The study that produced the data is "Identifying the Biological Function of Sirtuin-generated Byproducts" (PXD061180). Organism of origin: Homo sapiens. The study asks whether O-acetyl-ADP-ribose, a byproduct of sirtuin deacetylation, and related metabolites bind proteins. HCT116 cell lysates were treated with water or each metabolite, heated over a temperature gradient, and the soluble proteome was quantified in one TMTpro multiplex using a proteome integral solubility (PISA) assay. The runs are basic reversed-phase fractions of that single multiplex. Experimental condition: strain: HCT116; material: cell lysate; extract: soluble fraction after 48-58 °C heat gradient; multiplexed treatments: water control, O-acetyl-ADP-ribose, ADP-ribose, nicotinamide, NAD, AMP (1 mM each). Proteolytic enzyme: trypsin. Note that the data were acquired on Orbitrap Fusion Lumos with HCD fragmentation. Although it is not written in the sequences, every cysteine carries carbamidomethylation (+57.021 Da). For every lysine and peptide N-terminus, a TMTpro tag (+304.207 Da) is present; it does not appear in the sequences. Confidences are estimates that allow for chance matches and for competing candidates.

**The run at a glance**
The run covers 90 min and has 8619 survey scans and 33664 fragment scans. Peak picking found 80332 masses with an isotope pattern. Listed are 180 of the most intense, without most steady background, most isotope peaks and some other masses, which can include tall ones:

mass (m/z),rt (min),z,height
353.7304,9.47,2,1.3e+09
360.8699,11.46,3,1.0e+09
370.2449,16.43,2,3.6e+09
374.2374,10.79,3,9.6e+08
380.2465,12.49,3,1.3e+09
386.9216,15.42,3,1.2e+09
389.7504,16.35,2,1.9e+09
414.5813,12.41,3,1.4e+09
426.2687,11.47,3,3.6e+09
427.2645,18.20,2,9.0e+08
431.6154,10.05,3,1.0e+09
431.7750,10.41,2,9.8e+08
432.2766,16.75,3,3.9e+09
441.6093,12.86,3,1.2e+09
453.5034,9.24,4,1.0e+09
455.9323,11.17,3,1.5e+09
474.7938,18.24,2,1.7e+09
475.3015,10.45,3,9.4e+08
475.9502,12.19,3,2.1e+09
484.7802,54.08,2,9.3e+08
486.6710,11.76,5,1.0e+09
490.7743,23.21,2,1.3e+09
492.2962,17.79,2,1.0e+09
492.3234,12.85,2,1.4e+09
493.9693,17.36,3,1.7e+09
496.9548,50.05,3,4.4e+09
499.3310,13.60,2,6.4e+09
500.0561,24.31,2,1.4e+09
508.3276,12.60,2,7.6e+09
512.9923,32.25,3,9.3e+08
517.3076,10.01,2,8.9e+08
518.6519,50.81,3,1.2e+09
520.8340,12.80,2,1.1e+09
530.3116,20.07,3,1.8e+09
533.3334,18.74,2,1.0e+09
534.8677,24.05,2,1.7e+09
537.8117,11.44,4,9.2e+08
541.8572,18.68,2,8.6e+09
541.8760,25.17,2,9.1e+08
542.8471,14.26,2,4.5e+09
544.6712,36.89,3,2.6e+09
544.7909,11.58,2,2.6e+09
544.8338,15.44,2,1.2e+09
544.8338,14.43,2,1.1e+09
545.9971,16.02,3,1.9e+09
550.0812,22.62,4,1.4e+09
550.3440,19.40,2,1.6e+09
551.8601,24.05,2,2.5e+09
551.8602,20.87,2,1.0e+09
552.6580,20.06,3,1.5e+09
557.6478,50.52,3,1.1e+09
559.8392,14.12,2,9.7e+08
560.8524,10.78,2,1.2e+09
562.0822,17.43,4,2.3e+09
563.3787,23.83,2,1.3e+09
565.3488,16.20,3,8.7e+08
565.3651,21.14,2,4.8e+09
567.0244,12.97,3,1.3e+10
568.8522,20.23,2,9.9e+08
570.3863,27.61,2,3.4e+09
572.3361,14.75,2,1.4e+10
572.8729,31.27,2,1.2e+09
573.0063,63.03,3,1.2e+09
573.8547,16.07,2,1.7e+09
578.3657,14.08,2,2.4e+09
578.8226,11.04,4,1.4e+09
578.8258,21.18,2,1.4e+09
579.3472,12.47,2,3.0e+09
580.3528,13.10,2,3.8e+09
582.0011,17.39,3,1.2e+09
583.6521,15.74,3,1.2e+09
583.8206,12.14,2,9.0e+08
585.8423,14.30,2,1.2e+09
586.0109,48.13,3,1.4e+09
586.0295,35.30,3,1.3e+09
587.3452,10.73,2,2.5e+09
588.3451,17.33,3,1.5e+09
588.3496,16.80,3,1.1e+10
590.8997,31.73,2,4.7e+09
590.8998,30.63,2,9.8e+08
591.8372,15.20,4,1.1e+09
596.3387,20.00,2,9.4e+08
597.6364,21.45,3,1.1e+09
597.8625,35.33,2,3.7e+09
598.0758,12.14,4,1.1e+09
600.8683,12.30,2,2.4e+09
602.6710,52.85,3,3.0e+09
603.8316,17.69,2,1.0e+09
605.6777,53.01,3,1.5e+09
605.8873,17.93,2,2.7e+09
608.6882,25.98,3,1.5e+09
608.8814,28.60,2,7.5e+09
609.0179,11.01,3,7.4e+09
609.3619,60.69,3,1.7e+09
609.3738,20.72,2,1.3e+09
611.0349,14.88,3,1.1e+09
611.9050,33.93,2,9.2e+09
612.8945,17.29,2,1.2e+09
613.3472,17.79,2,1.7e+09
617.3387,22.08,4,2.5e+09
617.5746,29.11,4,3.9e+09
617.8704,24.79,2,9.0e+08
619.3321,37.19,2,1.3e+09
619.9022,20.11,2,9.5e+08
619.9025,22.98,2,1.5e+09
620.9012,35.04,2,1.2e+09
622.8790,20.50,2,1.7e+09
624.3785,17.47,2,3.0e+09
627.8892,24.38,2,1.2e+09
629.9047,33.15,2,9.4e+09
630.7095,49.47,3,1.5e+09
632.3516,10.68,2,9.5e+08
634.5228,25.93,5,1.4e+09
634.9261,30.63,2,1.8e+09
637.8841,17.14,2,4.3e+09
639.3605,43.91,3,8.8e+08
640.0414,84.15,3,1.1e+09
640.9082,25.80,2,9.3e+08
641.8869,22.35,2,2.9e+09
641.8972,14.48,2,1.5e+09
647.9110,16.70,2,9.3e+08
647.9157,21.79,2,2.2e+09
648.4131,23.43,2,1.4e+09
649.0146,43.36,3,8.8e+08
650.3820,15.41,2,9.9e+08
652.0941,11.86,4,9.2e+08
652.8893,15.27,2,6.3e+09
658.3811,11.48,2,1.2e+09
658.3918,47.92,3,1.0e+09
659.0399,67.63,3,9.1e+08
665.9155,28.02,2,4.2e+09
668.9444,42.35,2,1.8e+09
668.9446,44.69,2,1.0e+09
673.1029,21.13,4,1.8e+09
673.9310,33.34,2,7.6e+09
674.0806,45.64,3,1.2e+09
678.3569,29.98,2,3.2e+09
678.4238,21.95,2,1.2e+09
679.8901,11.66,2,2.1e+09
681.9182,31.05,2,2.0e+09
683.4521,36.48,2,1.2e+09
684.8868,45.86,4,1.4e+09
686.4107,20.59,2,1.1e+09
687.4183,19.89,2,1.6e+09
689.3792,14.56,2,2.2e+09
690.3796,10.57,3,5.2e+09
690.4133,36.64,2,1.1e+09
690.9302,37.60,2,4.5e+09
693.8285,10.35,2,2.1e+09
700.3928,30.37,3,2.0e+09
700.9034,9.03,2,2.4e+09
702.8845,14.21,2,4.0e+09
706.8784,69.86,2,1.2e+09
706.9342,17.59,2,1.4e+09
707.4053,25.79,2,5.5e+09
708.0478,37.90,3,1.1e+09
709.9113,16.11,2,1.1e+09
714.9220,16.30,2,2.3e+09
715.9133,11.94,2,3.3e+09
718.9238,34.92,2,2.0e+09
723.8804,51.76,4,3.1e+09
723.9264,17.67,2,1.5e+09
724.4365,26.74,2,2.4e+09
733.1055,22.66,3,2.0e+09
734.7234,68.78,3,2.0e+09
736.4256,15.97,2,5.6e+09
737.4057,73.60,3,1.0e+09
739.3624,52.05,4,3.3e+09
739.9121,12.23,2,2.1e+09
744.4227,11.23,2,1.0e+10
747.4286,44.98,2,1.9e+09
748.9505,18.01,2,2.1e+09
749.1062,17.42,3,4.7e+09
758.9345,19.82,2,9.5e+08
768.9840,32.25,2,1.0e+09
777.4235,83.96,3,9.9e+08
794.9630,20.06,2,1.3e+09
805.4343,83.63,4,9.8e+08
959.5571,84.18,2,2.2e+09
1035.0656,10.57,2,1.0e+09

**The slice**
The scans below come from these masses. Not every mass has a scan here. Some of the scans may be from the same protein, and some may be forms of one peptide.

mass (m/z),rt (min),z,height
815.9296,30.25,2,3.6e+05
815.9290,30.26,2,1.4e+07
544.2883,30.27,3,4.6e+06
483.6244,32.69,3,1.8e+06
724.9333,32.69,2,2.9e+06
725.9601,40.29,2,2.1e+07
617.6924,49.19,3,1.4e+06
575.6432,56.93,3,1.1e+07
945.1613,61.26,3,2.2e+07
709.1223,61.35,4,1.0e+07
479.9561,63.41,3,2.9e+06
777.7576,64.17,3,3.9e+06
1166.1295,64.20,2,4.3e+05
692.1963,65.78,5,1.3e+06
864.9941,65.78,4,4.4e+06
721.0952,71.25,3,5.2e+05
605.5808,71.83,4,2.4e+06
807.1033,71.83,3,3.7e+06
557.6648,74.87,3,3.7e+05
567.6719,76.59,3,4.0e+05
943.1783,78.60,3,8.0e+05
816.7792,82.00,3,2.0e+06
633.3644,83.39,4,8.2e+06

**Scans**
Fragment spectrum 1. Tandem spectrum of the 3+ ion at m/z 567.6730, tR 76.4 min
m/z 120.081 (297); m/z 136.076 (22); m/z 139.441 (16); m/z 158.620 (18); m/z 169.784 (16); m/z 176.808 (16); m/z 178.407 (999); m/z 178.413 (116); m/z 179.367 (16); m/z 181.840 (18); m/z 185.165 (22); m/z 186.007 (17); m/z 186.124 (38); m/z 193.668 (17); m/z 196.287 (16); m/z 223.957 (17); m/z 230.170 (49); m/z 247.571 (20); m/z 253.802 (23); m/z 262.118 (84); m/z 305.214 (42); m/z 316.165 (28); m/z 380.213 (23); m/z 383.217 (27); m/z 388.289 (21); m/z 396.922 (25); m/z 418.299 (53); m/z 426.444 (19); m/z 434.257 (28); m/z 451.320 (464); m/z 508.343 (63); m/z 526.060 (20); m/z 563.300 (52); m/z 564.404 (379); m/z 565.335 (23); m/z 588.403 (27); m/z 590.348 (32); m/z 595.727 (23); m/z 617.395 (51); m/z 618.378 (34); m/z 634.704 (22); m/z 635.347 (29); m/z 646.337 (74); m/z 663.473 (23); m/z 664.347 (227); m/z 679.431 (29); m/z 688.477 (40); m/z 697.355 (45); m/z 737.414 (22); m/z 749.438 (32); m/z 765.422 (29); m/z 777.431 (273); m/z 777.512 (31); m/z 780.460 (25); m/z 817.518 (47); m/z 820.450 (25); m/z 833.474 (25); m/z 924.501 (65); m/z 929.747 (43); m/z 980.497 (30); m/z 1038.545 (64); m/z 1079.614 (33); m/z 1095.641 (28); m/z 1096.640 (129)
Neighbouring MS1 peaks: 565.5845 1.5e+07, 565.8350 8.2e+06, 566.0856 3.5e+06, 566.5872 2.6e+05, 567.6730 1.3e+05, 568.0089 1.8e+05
Annotated peaks: 451.320 (y1 +K); 564.404 (y2 +I); 663.473 (y3 +V); 777.512 (y4 +N); 434.257 (b1 +E); 563.300 (b2 +E); 664.347 (b3 +T); 777.431 (b4 +L); 924.501 (b5 +F); 1038.545 (b6 +N); 646.337 (b3-H2O); 749.438 (a4); 262.118 (internal FN); 120.081 (F immonium); 305.214 (tag ion)
Proposed sequence: EETLFNVIK, probability 0.99

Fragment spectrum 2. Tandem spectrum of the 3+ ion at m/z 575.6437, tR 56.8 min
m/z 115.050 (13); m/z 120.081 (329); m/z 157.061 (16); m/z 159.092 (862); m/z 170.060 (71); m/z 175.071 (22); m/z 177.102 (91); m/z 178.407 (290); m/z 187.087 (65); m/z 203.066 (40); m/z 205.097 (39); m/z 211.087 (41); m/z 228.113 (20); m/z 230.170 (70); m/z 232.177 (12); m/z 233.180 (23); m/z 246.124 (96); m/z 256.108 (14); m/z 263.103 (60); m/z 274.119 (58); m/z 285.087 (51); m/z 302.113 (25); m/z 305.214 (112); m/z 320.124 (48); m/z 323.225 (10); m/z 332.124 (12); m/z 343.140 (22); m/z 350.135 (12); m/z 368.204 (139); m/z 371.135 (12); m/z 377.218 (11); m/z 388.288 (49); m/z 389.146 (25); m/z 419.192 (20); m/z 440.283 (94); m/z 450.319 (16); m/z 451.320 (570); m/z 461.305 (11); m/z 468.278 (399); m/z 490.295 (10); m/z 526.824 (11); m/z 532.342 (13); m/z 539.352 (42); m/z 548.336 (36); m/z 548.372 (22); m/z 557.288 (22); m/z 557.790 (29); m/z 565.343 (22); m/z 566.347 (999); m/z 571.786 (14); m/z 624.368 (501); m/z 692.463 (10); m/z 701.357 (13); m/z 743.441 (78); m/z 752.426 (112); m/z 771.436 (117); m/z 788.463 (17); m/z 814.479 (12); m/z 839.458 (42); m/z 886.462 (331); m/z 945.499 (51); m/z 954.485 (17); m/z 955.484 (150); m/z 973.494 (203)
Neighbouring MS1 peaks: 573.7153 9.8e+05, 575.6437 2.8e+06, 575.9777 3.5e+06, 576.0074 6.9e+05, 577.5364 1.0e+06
Annotated peaks: 451.320 (y1 +K); 566.347 (y2 +D); 752.426 (y3 +W); 839.458 (y4 +S); 954.485 (y5 +D); 468.278 (b1 +Y); 624.368 (b3 +VG); 771.436 (b4 +F); 886.462 (b5 +D); 973.494 (b6 +S); 548.336 (y2-H2O); 368.204 (y3-NH3++); 955.484 (b6-H2O); 440.283 (a1); 539.352 (a2); 743.441 (a4); 945.499 (a6); 175.071 (internal DS-CO); 177.102 (internal GF-CO); 203.066 (internal DS); 205.097 (internal GF); 246.124 (internal SW-CO); 256.108 (internal SW-H2O); 263.103 (internal FD); 274.119 (internal SW); 302.113 (internal WD); 320.124 (internal GFD); 332.124 (internal FDS-H2O); 350.135 (internal FDS); 371.135 (internal DSW-H2O); 389.146 (internal DSW); 419.192 (internal VGFD); 120.081 (F immonium); 159.092 (W immonium); 305.214 (tag ion)
Proposed sequence: YVGFDSWDK, probability 0.99

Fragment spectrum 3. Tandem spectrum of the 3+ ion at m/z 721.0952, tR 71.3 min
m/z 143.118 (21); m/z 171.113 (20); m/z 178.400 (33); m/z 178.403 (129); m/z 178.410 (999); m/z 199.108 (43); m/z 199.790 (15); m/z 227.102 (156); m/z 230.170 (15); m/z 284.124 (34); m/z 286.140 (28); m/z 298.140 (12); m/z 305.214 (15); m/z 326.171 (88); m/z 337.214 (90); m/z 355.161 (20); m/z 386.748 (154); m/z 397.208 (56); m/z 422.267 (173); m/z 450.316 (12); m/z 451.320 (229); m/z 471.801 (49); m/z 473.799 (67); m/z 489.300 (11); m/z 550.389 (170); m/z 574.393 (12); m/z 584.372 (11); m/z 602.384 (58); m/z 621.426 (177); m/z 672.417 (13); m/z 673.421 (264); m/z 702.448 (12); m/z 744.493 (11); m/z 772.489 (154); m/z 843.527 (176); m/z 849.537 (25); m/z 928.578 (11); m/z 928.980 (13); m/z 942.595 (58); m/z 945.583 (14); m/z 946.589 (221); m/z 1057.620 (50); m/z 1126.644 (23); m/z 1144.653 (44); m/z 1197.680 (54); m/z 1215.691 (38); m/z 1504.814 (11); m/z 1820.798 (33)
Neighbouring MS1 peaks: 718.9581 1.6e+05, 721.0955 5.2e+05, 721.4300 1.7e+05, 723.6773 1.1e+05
Annotated peaks: 451.320 (y1 +K); 550.389 (y2 +V); 621.426 (y3 +A); 849.537 (y5 +EV); 946.589 (y6 +P); 473.799 (y6++); 489.300 (b2 +PS); 602.384 (b3 +L); 673.421 (b4 +A); 772.489 (b5 +V); 843.527 (b6 +A); 942.595 (b7 +V); 1057.620 (b8 +D); 1144.653 (b9 +S); 1215.691 (b10 +A); 928.578 (y6-H2O); 584.372 (b3-H2O); 1126.644 (b9-H2O); 1197.680 (b10-H2O); 574.393 (a3); 744.493 (a5); 143.118 (internal AV-CO); 171.113 (internal AV); 199.108 (internal PE-CO); 227.102 (internal PE); 286.140 (internal AVD); 298.140 (internal APE); 326.171 (internal PEV); 397.208 (internal APEV); 305.214 (tag ion)
Proposed sequence: PSLAVAVDSAPEVAVK, probability 0.99

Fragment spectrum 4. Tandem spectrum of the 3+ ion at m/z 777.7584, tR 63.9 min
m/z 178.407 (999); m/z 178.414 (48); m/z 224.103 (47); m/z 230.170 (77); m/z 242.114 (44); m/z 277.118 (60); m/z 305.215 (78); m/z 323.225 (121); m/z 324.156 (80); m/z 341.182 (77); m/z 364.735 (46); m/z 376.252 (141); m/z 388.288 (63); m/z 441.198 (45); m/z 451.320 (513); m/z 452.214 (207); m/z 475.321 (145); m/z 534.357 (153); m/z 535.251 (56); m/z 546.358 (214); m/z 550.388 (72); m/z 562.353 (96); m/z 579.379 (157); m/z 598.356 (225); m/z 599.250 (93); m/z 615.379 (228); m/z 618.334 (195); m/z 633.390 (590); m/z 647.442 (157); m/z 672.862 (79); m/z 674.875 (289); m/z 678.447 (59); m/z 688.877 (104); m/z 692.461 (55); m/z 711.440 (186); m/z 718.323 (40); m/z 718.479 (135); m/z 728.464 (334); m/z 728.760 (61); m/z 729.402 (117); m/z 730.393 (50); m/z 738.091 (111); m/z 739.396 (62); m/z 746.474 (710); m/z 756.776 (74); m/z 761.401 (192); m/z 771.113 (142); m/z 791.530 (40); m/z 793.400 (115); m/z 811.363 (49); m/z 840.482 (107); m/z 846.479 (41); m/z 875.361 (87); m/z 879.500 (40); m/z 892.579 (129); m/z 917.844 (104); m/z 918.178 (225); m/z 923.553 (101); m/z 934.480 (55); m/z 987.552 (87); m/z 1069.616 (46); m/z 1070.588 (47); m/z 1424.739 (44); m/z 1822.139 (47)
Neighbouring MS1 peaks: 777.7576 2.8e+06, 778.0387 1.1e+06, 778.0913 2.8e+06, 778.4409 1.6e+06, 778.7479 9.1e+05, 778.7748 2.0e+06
Annotated peaks: 451.320 (y1 +K); 598.356 (y2 +M(ox)); 711.440 (y3 +L); 840.482 (y4 +E); 987.552 (y5 +F); 793.400 (y10++); 376.252 (b1 +A); 475.321 (b2 +V); 546.358 (b3 +A); 633.390 (b4 +S); 746.474 (b5 +L); 1069.616 (b8 +PPE); 534.357 (y2-CH4SO); 647.442 (y3-CH4SO); 923.553 (y5-CH4SO); 1070.588 (y6-CH4SO); 1424.739 (y9-CH4SO); 761.401 (y10-CH4SO++); 615.379 (b4-H2O); 728.464 (b5-H2O); 718.479 (a5); 324.156 (internal PPE); 452.214 (internal PPEQ); 599.250 (internal PPEQM(ox)); 305.215 (tag ion)
Proposed sequence: AVASLPPEQM(ox)FELM(ox)K, probability 0.99

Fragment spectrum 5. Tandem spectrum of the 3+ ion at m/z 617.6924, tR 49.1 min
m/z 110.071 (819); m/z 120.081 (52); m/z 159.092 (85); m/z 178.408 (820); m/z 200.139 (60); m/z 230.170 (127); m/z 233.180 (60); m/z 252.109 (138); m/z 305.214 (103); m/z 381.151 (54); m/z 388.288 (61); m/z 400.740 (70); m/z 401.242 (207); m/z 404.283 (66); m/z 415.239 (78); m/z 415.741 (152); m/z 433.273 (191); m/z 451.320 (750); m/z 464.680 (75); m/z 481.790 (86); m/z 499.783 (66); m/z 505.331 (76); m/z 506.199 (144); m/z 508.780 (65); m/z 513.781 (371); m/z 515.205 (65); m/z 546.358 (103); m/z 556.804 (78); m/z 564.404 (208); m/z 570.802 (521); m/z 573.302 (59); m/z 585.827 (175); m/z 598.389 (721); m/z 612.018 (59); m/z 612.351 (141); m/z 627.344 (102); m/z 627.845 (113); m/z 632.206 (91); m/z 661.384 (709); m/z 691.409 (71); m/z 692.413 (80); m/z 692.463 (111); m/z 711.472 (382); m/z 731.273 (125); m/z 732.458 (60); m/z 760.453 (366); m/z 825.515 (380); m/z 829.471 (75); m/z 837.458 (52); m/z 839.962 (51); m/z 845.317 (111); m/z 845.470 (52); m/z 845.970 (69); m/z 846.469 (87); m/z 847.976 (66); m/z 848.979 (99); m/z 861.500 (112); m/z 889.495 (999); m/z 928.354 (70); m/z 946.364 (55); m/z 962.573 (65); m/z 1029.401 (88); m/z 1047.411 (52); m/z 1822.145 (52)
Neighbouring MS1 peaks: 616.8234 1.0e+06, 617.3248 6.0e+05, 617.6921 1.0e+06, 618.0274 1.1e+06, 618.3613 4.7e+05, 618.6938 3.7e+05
Annotated peaks: 451.320 (y1 +K); 598.389 (y2 +F); 711.472 (y3 +L); 825.515 (y4 +N); 962.573 (y5 +H); 481.790 (y5++); 433.273 (b1 +Q); 546.358 (b2 +L); 661.384 (b3 +D); 760.453 (b4 +V); 889.495 (b5 +E); 513.781 (b6++ +H); 570.802 (b7++ +N); 627.344 (b8++ +L); 732.458 (a4); 861.500 (a5); 612.018 (parent-NH3+++); 252.109 (internal HN); 381.151 (internal EHN); 110.071 (H immonium); 120.081 (F immonium); 305.214 (tag ion); 627.845 (b8++ 13C)
Proposed sequence: QLDVEHNLFK, probability 0.99

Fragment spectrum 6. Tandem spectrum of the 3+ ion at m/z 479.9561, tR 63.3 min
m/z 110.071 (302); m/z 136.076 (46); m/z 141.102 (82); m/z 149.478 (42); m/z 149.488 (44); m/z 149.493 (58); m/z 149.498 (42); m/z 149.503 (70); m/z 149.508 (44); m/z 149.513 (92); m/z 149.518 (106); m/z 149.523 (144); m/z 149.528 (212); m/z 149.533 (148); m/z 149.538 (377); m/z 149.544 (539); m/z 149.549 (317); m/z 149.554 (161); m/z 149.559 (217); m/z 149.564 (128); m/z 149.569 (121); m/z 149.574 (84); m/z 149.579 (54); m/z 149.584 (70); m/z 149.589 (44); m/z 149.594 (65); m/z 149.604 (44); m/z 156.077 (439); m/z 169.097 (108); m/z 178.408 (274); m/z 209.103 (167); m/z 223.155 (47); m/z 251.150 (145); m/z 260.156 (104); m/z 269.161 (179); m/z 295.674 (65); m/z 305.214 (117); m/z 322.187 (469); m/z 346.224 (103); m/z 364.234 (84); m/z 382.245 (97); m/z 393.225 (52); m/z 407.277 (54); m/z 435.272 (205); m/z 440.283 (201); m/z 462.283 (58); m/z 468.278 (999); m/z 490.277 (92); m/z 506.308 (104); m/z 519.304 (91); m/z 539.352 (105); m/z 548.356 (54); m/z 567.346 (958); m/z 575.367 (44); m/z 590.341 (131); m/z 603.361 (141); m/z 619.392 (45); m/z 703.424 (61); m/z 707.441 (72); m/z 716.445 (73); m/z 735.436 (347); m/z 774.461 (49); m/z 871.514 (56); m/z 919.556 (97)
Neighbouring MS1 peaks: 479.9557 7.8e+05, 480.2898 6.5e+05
Annotated peaks: 156.077 (y1 +H); 269.161 (y2 +I); 382.245 (y3 +L); 519.304 (y4 +H); 260.156 (y4++); 590.341 (y5 +A); 295.674 (y5++); 703.424 (y6 +I); 774.461 (y7 +A); 871.514 (y8 +P); 468.278 (b1 +Y); 567.346 (b2 +V); 735.436 (b4 +PA); 919.556 (b6 +IA); 251.150 (y2-H2O); 364.234 (y3-H2O); 440.283 (a1); 539.352 (a2); 707.441 (a4); 141.102 (internal PA-CO); 169.097 (internal PA); 209.103 (internal AH); 322.187 (internal IAH); 393.225 (internal AIAH); 435.272 (internal IAHL); 490.277 (internal PAIAH); 603.361 (internal PAIAHL); 110.071 (H immonium); 136.076 (Y immonium); 305.214 (tag ion)
Proposed sequence: YVPAIAHLIH, probability 0.99

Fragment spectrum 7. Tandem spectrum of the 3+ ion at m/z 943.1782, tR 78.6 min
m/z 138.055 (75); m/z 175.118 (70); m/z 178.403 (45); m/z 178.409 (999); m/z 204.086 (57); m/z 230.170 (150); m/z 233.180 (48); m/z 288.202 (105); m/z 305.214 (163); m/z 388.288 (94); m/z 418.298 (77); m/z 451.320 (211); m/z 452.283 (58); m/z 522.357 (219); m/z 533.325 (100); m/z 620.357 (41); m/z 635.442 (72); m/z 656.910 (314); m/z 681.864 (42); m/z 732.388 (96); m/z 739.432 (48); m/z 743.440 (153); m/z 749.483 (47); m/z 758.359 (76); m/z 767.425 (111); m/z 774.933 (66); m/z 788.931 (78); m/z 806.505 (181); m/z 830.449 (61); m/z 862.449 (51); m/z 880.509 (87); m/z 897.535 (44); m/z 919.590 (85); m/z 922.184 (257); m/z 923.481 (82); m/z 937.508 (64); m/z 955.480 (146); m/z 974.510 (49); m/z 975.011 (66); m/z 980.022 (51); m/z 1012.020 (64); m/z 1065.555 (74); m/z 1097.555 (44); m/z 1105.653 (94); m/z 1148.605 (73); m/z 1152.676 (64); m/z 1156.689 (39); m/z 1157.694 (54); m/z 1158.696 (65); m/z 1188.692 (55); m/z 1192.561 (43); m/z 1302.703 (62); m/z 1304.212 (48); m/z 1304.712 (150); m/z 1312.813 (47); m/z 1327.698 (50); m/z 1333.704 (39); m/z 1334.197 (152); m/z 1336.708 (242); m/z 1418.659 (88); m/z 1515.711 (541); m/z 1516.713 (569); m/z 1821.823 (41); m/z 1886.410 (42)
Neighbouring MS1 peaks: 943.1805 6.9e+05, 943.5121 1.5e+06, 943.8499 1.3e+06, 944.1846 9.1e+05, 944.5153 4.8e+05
Annotated peaks: 175.118 (y1 +R); 288.202 (y2 +L); 743.440 (y6); 1192.561 (y10); 1418.659 (y12 +PE); 1515.711 (y13 +P); 758.359 (y13++); 974.510 (y14++ +K); 418.298 (b1 +L); 533.325 (b2 +D); 620.357 (b3 +S); 767.425 (b4 +F); 880.509 (b5 +I); 1312.813 (b6 +K); 656.910 (b6++); 739.432 (a4); 937.508 (parent-NH3+++); 305.214 (tag ion); 975.011 (y14++ 13C); 1516.713 (y13 13C)
Proposed sequence: LDSFIKPPECSSDVNLELR, probability 0.99

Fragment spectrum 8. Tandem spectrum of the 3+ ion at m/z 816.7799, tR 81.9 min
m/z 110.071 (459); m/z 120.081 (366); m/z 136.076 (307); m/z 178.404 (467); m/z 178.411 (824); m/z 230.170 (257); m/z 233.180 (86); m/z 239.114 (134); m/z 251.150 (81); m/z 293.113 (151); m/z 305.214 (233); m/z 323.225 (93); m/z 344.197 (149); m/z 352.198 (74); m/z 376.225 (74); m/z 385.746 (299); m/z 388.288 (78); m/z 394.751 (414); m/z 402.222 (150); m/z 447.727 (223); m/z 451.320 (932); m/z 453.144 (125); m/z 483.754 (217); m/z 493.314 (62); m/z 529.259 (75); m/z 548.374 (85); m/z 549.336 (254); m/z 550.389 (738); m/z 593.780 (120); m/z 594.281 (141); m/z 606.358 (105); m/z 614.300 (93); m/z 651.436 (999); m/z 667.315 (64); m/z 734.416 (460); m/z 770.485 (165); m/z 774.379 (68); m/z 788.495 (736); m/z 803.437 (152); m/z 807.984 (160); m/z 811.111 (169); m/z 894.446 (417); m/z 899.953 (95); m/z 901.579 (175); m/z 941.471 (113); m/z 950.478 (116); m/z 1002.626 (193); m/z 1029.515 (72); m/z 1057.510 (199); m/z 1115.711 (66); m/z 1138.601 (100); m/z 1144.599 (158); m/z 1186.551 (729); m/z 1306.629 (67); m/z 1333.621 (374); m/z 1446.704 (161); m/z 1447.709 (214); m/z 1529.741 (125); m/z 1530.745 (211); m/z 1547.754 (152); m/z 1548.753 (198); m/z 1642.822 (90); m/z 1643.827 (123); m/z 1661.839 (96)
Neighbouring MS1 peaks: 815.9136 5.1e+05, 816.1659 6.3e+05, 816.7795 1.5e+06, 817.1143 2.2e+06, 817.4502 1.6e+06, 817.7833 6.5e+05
Annotated peaks: 451.320 (y1 +K); 550.389 (y2 +V); 651.436 (y3 +T); 788.495 (y4 +H); 394.751 (y4++); 901.579 (y5 +L); 1002.626 (y6 +T); 1115.711 (y7 +L); 549.336 (b2 +PF); 606.358 (b3 +G); 734.416 (b4 +Q); 894.446 (b5 +C); 1057.510 (b6 +Y); 1186.551 (b7 +E); 1333.621 (b8 +F); 1446.704 (b9 +L); 1547.754 (b10 +T); 770.485 (y4-H2O); 385.746 (y4-H2O++); 1529.741 (b10-H2O); 1642.822 (b11-H2O); 941.471 (b13-NH3++); 1029.515 (a6); 811.111 (parent-NH3+++); 239.114 (internal HT); 251.150 (internal LH); 293.113 (internal YE); 352.198 (internal TLH); 453.144 (internal CYE); 110.071 (H immonium); 120.081 (F immonium); 136.076 (Y immonium); 305.214 (tag ion); 1447.709 (b9 13C); 1530.745 (b10-H2O 13C); 1548.753 (b10 13C); 1643.827 (b11-H2O 13C)
Proposed sequence: PFGQCYEFLTLHTVK, probability 0.99

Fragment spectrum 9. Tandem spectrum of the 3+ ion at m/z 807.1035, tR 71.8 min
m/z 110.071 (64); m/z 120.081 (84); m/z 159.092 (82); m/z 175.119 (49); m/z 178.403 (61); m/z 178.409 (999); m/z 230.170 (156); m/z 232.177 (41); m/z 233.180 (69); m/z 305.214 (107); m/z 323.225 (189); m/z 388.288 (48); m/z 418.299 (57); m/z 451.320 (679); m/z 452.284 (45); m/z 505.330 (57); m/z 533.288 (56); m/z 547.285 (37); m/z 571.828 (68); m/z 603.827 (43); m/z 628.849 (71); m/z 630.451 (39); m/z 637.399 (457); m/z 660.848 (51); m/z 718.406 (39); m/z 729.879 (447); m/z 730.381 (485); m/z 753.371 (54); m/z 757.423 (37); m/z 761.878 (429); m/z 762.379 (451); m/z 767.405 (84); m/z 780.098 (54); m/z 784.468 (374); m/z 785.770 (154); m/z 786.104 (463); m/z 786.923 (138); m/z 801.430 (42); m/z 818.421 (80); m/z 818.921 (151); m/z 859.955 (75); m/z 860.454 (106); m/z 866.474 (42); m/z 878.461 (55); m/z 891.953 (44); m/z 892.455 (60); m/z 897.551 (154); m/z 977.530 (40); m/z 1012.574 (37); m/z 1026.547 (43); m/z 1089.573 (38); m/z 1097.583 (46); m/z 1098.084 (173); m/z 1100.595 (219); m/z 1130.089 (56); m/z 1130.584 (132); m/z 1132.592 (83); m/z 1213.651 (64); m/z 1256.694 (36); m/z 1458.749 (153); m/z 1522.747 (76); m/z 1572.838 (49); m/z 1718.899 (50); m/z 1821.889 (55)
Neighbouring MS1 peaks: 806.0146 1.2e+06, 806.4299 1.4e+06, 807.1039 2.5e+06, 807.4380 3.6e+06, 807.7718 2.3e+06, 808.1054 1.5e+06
Annotated peaks: 451.320 (y1 +K); 637.399 (y2 +W); 784.468 (y3 +F); 897.551 (y4 +I); 1012.574 (y5 +D); 1213.651 (y7 +NS); 547.285 (b6++); 603.827 (b7++ +L); 660.848 (b8++ +N); 1522.747 (b10 +SD); 761.878 (b10++); 818.421 (b11++ +I); 891.953 (b12++ +F); 1256.694 (b8-CH4SO); 1458.749 (b10-CH4SO); 753.371 (b10-NH3++); 1718.899 (b12-CH4SO); 785.770 (parent-CH4SO+++); 801.430 (parent-NH3+++); 120.081 (F immonium); 159.092 (W immonium); 305.214 (tag ion); 762.379 (b10++ 13C); 818.921 (b11++ 13C); 892.455 (b12++ 13C)
Proposed sequence: NREEM(ox)LLNSDIFWK, probability 0.99

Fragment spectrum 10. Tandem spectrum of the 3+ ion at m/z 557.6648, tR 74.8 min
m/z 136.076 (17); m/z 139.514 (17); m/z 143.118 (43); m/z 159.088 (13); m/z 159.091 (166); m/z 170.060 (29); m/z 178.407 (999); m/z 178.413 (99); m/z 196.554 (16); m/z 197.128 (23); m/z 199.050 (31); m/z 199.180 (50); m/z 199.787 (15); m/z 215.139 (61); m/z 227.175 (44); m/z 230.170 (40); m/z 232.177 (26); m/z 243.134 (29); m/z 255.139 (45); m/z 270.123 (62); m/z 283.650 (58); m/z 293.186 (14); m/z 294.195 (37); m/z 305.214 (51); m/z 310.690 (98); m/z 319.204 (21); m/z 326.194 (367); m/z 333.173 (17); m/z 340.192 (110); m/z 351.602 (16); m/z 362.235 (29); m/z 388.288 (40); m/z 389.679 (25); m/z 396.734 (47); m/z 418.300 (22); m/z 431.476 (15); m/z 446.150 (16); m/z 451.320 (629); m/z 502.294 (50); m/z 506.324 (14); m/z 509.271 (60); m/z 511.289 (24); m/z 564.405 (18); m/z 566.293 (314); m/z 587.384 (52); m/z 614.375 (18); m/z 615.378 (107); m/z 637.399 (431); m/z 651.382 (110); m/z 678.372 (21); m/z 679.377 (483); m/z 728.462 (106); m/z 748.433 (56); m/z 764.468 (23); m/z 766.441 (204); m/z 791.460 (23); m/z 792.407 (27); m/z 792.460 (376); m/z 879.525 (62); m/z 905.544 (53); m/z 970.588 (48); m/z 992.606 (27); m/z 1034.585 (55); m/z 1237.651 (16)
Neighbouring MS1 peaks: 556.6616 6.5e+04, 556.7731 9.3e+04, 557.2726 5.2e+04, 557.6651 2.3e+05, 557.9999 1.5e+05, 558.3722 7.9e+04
Annotated peaks: 451.320 (y1 +K); 637.399 (y2 +W); 319.204 (y2++); 766.441 (y3 +E); 879.525 (y4 +L); 992.606 (y5 +L); 362.235 (b1 +G); 509.271 (b2 +M(ox)); 566.293 (b3 +G); 679.377 (b4 +I); 792.460 (b5 +L); 905.544 (b6 +L); 1034.585 (b7 +E); 310.690 (y2-NH3++); 748.433 (y3-H2O); 502.294 (b3-CH4SO); 615.378 (b4-CH4SO); 728.462 (b5-CH4SO); 970.588 (b7-CH4SO); 651.382 (a4); 764.468 (a5); 199.180 (internal IL-CO); 215.139 (internal LE-CO); 227.175 (internal IL); 243.134 (internal LE); 159.091 (W immonium); 305.214 (tag ion)
Proposed sequence: GM(ox)GILLEWK, probability 0.99

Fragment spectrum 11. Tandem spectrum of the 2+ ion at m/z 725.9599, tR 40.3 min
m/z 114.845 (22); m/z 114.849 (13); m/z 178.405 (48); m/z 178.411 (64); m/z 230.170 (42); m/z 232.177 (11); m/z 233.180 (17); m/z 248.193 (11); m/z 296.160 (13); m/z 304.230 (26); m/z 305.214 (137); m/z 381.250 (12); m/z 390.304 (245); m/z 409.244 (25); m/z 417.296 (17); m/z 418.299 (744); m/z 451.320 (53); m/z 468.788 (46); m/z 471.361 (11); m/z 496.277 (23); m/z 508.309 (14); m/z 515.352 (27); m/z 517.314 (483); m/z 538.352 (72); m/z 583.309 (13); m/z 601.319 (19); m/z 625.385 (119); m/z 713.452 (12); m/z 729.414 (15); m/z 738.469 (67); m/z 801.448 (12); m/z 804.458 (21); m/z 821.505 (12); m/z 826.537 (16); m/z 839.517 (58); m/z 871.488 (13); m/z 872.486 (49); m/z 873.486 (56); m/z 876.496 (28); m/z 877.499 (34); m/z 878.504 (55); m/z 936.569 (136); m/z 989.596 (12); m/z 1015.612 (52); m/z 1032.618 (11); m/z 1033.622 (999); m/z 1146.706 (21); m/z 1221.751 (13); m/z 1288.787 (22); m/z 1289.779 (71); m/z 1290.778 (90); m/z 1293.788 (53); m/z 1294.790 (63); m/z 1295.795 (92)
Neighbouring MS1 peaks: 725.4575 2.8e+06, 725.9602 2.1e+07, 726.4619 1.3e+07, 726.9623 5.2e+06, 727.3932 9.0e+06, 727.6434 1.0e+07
Annotated peaks: 451.320 (y1 +K); 538.352 (y2 +S); 625.385 (y3 +S); 738.469 (y4 +L); 839.517 (y5 +T); 936.569 (y6 +P); 468.788 (y6++); 1033.622 (y7 +P); 517.314 (y7++); 418.299 (b1 +L); 515.352 (b2 +P); 713.452 (b4 +PT); 826.537 (b5 +L); 821.505 (y5-H2O); 1015.612 (y7-H2O); 508.309 (y7-H2O++); 390.304 (a1); 296.160 (internal PPT); 409.244 (internal PPTL); 496.277 (internal PPTLS); 583.309 (internal PPTLSS); 305.214 (tag ion)
Proposed sequence: LPPTLSSK, probability 0.99

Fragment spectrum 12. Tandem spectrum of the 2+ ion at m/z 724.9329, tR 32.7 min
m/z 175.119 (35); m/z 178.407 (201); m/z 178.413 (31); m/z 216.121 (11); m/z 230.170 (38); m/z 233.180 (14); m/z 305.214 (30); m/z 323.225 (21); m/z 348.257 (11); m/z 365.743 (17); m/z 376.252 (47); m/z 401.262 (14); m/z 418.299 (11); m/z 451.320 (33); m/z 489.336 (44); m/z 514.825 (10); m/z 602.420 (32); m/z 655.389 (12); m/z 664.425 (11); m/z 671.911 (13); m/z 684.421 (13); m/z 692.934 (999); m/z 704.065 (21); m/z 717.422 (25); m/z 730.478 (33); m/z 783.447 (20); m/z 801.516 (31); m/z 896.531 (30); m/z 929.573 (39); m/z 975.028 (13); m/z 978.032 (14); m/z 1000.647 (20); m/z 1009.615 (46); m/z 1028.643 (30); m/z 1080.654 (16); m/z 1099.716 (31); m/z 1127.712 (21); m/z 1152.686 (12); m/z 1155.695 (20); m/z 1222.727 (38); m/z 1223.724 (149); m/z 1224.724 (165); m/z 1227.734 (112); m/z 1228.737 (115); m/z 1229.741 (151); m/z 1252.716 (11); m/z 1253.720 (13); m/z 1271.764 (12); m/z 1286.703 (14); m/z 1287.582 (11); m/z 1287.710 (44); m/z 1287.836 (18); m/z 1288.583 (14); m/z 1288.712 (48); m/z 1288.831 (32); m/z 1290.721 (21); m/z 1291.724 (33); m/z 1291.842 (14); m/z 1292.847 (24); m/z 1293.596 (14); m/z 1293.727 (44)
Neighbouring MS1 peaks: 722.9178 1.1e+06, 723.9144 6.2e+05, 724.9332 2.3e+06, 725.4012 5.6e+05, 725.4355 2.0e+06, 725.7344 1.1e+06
Annotated peaks: 175.119 (y1 +R); 376.252 (b1 +A); 489.336 (b2 +L); 602.420 (b3 +L); 730.478 (b4 +Q); 801.516 (b5 +A); 929.573 (b6 +Q); 1028.643 (b7 +V); 1127.712 (b8 +V); 655.389 (y6-CH4SO); 783.447 (y7-CH4SO); 896.531 (y8-CH4SO); 1009.615 (y9-CH4SO); 348.257 (a1); 1000.647 (a7); 1099.716 (a8); 692.934 (parent-CH4SO++); 305.214 (tag ion)
Proposed sequence: ALLQAQVVM(ox)R, probability 0.90

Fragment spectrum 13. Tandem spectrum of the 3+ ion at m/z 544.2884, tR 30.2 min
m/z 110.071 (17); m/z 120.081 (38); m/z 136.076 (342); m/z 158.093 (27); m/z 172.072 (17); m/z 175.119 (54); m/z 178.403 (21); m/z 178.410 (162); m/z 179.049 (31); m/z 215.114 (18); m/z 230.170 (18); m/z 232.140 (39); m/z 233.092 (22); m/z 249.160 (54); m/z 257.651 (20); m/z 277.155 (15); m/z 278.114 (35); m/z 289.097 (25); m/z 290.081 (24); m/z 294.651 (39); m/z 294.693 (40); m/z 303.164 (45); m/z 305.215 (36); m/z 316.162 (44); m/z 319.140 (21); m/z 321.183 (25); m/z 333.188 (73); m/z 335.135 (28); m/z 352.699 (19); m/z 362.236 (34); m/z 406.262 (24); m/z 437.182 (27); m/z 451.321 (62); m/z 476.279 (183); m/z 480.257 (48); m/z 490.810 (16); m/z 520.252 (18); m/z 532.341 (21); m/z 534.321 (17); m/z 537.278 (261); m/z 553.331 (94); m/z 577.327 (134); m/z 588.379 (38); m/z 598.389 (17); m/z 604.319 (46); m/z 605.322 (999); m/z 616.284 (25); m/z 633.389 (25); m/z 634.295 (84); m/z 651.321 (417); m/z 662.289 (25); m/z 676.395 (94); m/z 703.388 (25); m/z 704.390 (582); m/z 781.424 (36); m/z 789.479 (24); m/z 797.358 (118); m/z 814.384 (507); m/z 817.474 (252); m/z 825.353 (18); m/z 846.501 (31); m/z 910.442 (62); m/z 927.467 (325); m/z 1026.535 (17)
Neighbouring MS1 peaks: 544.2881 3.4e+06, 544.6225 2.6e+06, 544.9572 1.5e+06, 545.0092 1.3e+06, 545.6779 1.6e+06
Annotated peaks: 175.119 (y1 +R); 232.140 (y2 +G); 333.188 (y3 +T); 480.257 (y4 +F); 537.278 (y5 +G); 651.321 (y6 +N); 814.384 (y7 +Y); 927.467 (y8 +L); 1026.535 (y9 +V); 362.236 (b1 +G); 476.279 (b2 +N); 605.322 (b3 +E); 704.390 (b4 +V); 817.474 (b5 +L); 158.093 (y1-NH3); 215.114 (y2-NH3); 316.162 (y3-NH3); 520.252 (y5-NH3); 634.295 (y6-NH3); 797.358 (y7-NH3); 910.442 (y8-NH3); 577.327 (a3); 676.395 (a4); 789.479 (a5); 172.072 (internal NG); 249.160 (internal LY-CO); 277.155 (internal LY); 278.114 (internal YN); 319.140 (internal NGF); 335.135 (internal YNG); 120.081 (F immonium); 136.076 (Y immonium); 305.215 (tag ion)
Proposed sequence: GNEVLYNGFTGR, probability 0.99

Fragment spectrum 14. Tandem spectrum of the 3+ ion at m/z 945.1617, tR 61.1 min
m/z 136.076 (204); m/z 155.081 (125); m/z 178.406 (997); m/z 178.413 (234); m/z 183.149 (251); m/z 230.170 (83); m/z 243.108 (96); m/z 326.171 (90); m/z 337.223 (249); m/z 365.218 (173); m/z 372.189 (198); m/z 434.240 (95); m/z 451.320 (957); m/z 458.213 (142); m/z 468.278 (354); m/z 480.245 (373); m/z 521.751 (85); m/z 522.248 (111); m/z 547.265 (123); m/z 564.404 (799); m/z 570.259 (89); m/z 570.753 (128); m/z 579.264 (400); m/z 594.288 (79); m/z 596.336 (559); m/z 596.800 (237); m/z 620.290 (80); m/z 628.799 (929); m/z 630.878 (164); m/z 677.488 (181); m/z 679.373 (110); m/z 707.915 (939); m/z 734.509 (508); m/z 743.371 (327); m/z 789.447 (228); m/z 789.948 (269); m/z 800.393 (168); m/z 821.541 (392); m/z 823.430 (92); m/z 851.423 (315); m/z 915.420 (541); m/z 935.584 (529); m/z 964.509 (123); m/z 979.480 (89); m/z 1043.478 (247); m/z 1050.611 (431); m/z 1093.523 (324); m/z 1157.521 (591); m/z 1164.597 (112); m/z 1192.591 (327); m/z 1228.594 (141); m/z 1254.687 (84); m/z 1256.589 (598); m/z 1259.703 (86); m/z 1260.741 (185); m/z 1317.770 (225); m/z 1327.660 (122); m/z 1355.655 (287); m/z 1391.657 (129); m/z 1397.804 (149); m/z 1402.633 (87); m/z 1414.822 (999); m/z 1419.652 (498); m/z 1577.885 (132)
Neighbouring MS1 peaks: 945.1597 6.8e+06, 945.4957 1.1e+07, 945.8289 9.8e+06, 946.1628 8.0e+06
Annotated peaks: 451.320 (y1 +K); 564.404 (y2 +L); 677.488 (y3 +L); 734.509 (y4 +G); 821.541 (y5 +S); 935.584 (y6 +N); 1050.611 (y7 +D); 1260.741 (y9 +PI); 630.878 (y9++); 1317.770 (y10 +G); 1414.822 (y11 +P); 707.915 (y11++); 1577.885 (y12 +Y); 789.447 (y12++); 468.278 (b1 +Y); 596.336 (b2 +Q); 743.371 (b3 +M(ox)); 800.393 (b4 +G); 915.420 (b5 +D); 1043.478 (b6 +Q); 1157.521 (b7 +N); 1256.589 (b8 +V); 1419.652 (b9 +Y); 1397.804 (y11-NH3); 679.373 (b3-CH4SO); 851.423 (b5-CH4SO); 979.480 (b6-CH4SO); 1093.523 (b7-CH4SO); 1192.591 (b8-CH4SO); 1355.655 (b9-CH4SO); 1402.633 (b9-NH3); 1228.594 (a8); 1391.657 (a9); 155.081 (internal PG); 243.108 (internal QN); 326.171 (internal PID); 365.218 (internal PGPI); 372.189 (internal NSGL); 480.245 (internal PGPID); 594.288 (internal PGPIDN); 136.076 (Y immonium); 789.948 (y12++ 13C)
Proposed sequence: YQM(ox)GDQNVYPGPIDNSGLLK, probability 0.99

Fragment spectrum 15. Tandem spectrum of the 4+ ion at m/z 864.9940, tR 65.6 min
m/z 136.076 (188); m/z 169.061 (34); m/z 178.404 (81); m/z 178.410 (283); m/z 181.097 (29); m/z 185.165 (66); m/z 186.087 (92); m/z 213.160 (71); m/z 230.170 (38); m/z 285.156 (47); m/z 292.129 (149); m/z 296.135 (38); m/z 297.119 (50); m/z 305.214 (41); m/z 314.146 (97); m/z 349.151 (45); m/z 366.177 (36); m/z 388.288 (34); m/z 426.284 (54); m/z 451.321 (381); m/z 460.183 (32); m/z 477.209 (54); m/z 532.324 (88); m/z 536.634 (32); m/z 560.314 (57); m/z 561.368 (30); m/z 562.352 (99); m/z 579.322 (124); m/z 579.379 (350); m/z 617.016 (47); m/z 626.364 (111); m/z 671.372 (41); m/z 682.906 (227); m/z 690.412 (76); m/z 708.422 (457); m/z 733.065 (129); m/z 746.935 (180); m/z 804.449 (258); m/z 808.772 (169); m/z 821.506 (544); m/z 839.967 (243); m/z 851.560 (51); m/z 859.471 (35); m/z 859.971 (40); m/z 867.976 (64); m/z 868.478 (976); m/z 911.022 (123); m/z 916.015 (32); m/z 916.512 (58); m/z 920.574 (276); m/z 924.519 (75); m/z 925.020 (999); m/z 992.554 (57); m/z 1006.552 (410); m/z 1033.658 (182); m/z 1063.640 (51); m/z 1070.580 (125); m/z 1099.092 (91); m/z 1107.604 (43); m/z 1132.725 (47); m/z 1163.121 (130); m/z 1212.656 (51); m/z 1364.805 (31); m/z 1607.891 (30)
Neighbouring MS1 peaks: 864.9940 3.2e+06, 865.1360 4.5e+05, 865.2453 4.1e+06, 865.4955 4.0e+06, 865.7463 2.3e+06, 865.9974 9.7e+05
Annotated peaks: 451.321 (y1 +K); 579.379 (y2 +Q); 708.422 (y3 +E); 821.506 (y4 +I); 920.574 (y5 +V); 1033.658 (y6 +L); 1132.725 (y7 +V); 851.560 (b2 +NK); 426.284 (b2++); 1063.640 (b4 +PD); 532.324 (b4++); 626.364 (b6++ +ST); 1364.805 (b7 +I); 682.906 (b7++); 746.935 (b8++ +Q); 1607.891 (b9 +D); 804.449 (b9++); 839.967 (b10++ +A); 868.478 (b11++ +G); 925.020 (b12++ +L); 1006.552 (b13++ +Y); 1070.580 (b14++ +Q); 1099.092 (b15++ +G); 1163.121 (b16++ +Q); 1212.656 (b17++ +V); 561.368 (y2-H2O); 562.352 (y2-NH3); 690.412 (y3-H2O); 859.471 (b11-H2O++); 859.971 (b11-NH3++); 916.015 (b12-H2O++); 916.512 (b12-NH3++); 185.165 (internal VL-CO); 186.087 (internal QG); 213.160 (internal VL); 285.156 (internal GQV); 292.129 (internal YQ); 314.146 (internal QGQ); 349.151 (internal YQG); 477.209 (internal YQGQ); 136.076 (Y immonium); 305.214 (tag ion)
Proposed sequence: NKPDSTIQDAGLYQGQVLVIEQK, probability 0.99

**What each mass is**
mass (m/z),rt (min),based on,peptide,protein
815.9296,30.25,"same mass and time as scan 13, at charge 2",GNEVLYNGFTGR,POLR2B
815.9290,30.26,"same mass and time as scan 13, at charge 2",GNEVLYNGFTGR,POLR2B
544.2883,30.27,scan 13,GNEVLYNGFTGR,POLR2B
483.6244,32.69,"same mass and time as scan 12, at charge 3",ALLQAQVVM(ox)R,CSTF2 (or a close relative)
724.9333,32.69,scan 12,ALLQAQVVM(ox)R,CSTF2 (or a close relative)
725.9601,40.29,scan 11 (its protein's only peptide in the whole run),LPPTLSSK,SLC4A1AP (rests on one peptide)
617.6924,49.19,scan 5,QLDVEHNLFK,ERGIC3
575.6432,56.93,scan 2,YVGFDSWDK,USP15
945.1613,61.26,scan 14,YQM(ox)GDQNVYPGPIDNSGLLK,USP15
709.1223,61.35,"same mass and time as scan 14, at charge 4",YQM(ox)GDQNVYPGPIDNSGLLK,USP15
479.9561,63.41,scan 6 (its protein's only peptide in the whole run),YVPAIAHLIH,CPVL (rests on one peptide)
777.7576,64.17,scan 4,AVASLPPEQM(ox)FELM(ox)K,CSTF2 (or a close relative)
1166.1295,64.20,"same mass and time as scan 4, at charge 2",AVASLPPEQM(ox)FELM(ox)K,CSTF2 (or a close relative)
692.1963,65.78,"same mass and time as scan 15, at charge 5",NKPDSTIQDAGLYQGQVLVIEQK,USP15
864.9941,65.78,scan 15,NKPDSTIQDAGLYQGQVLVIEQK,USP15
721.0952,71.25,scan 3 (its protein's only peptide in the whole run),PSLAVAVDSAPEVAVK,CDC40 (rests on one peptide)
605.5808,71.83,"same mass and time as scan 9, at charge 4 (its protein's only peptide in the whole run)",NREEM(ox)LLNSDIFWK,ILVBL (rests on one peptide)
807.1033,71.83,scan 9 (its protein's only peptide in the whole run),NREEM(ox)LLNSDIFWK,ILVBL (rests on one peptide)
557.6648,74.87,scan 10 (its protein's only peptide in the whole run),GM(ox)GILLEWK,UGT8 (rests on one peptide)
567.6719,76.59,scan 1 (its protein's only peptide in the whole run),EETLFNVIK,ITPR3 (rests on one peptide)
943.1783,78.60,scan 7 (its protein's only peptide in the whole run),LDSFIKPPECSSDVNLELR,CAMLG (rests on one peptide)
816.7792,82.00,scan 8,PFGQCYEFLTLHTVK,USP9X
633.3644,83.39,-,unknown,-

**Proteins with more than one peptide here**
- Scans 2, 14 and 15: 3 peptides of Ubiquitin carboxyl-terminal hydrolase 15 (USP15, Q9Y4E8). These scans cover residues 44-72 and 192-214 of its 981 residues.
- Scans 4 and 12: 2 peptides of Cleavage stimulation factor subunit 2 (CSTF2, P33240). These scans cover residues 131-145 and 171-180 of its 577 residues. Each could also come from a close relative.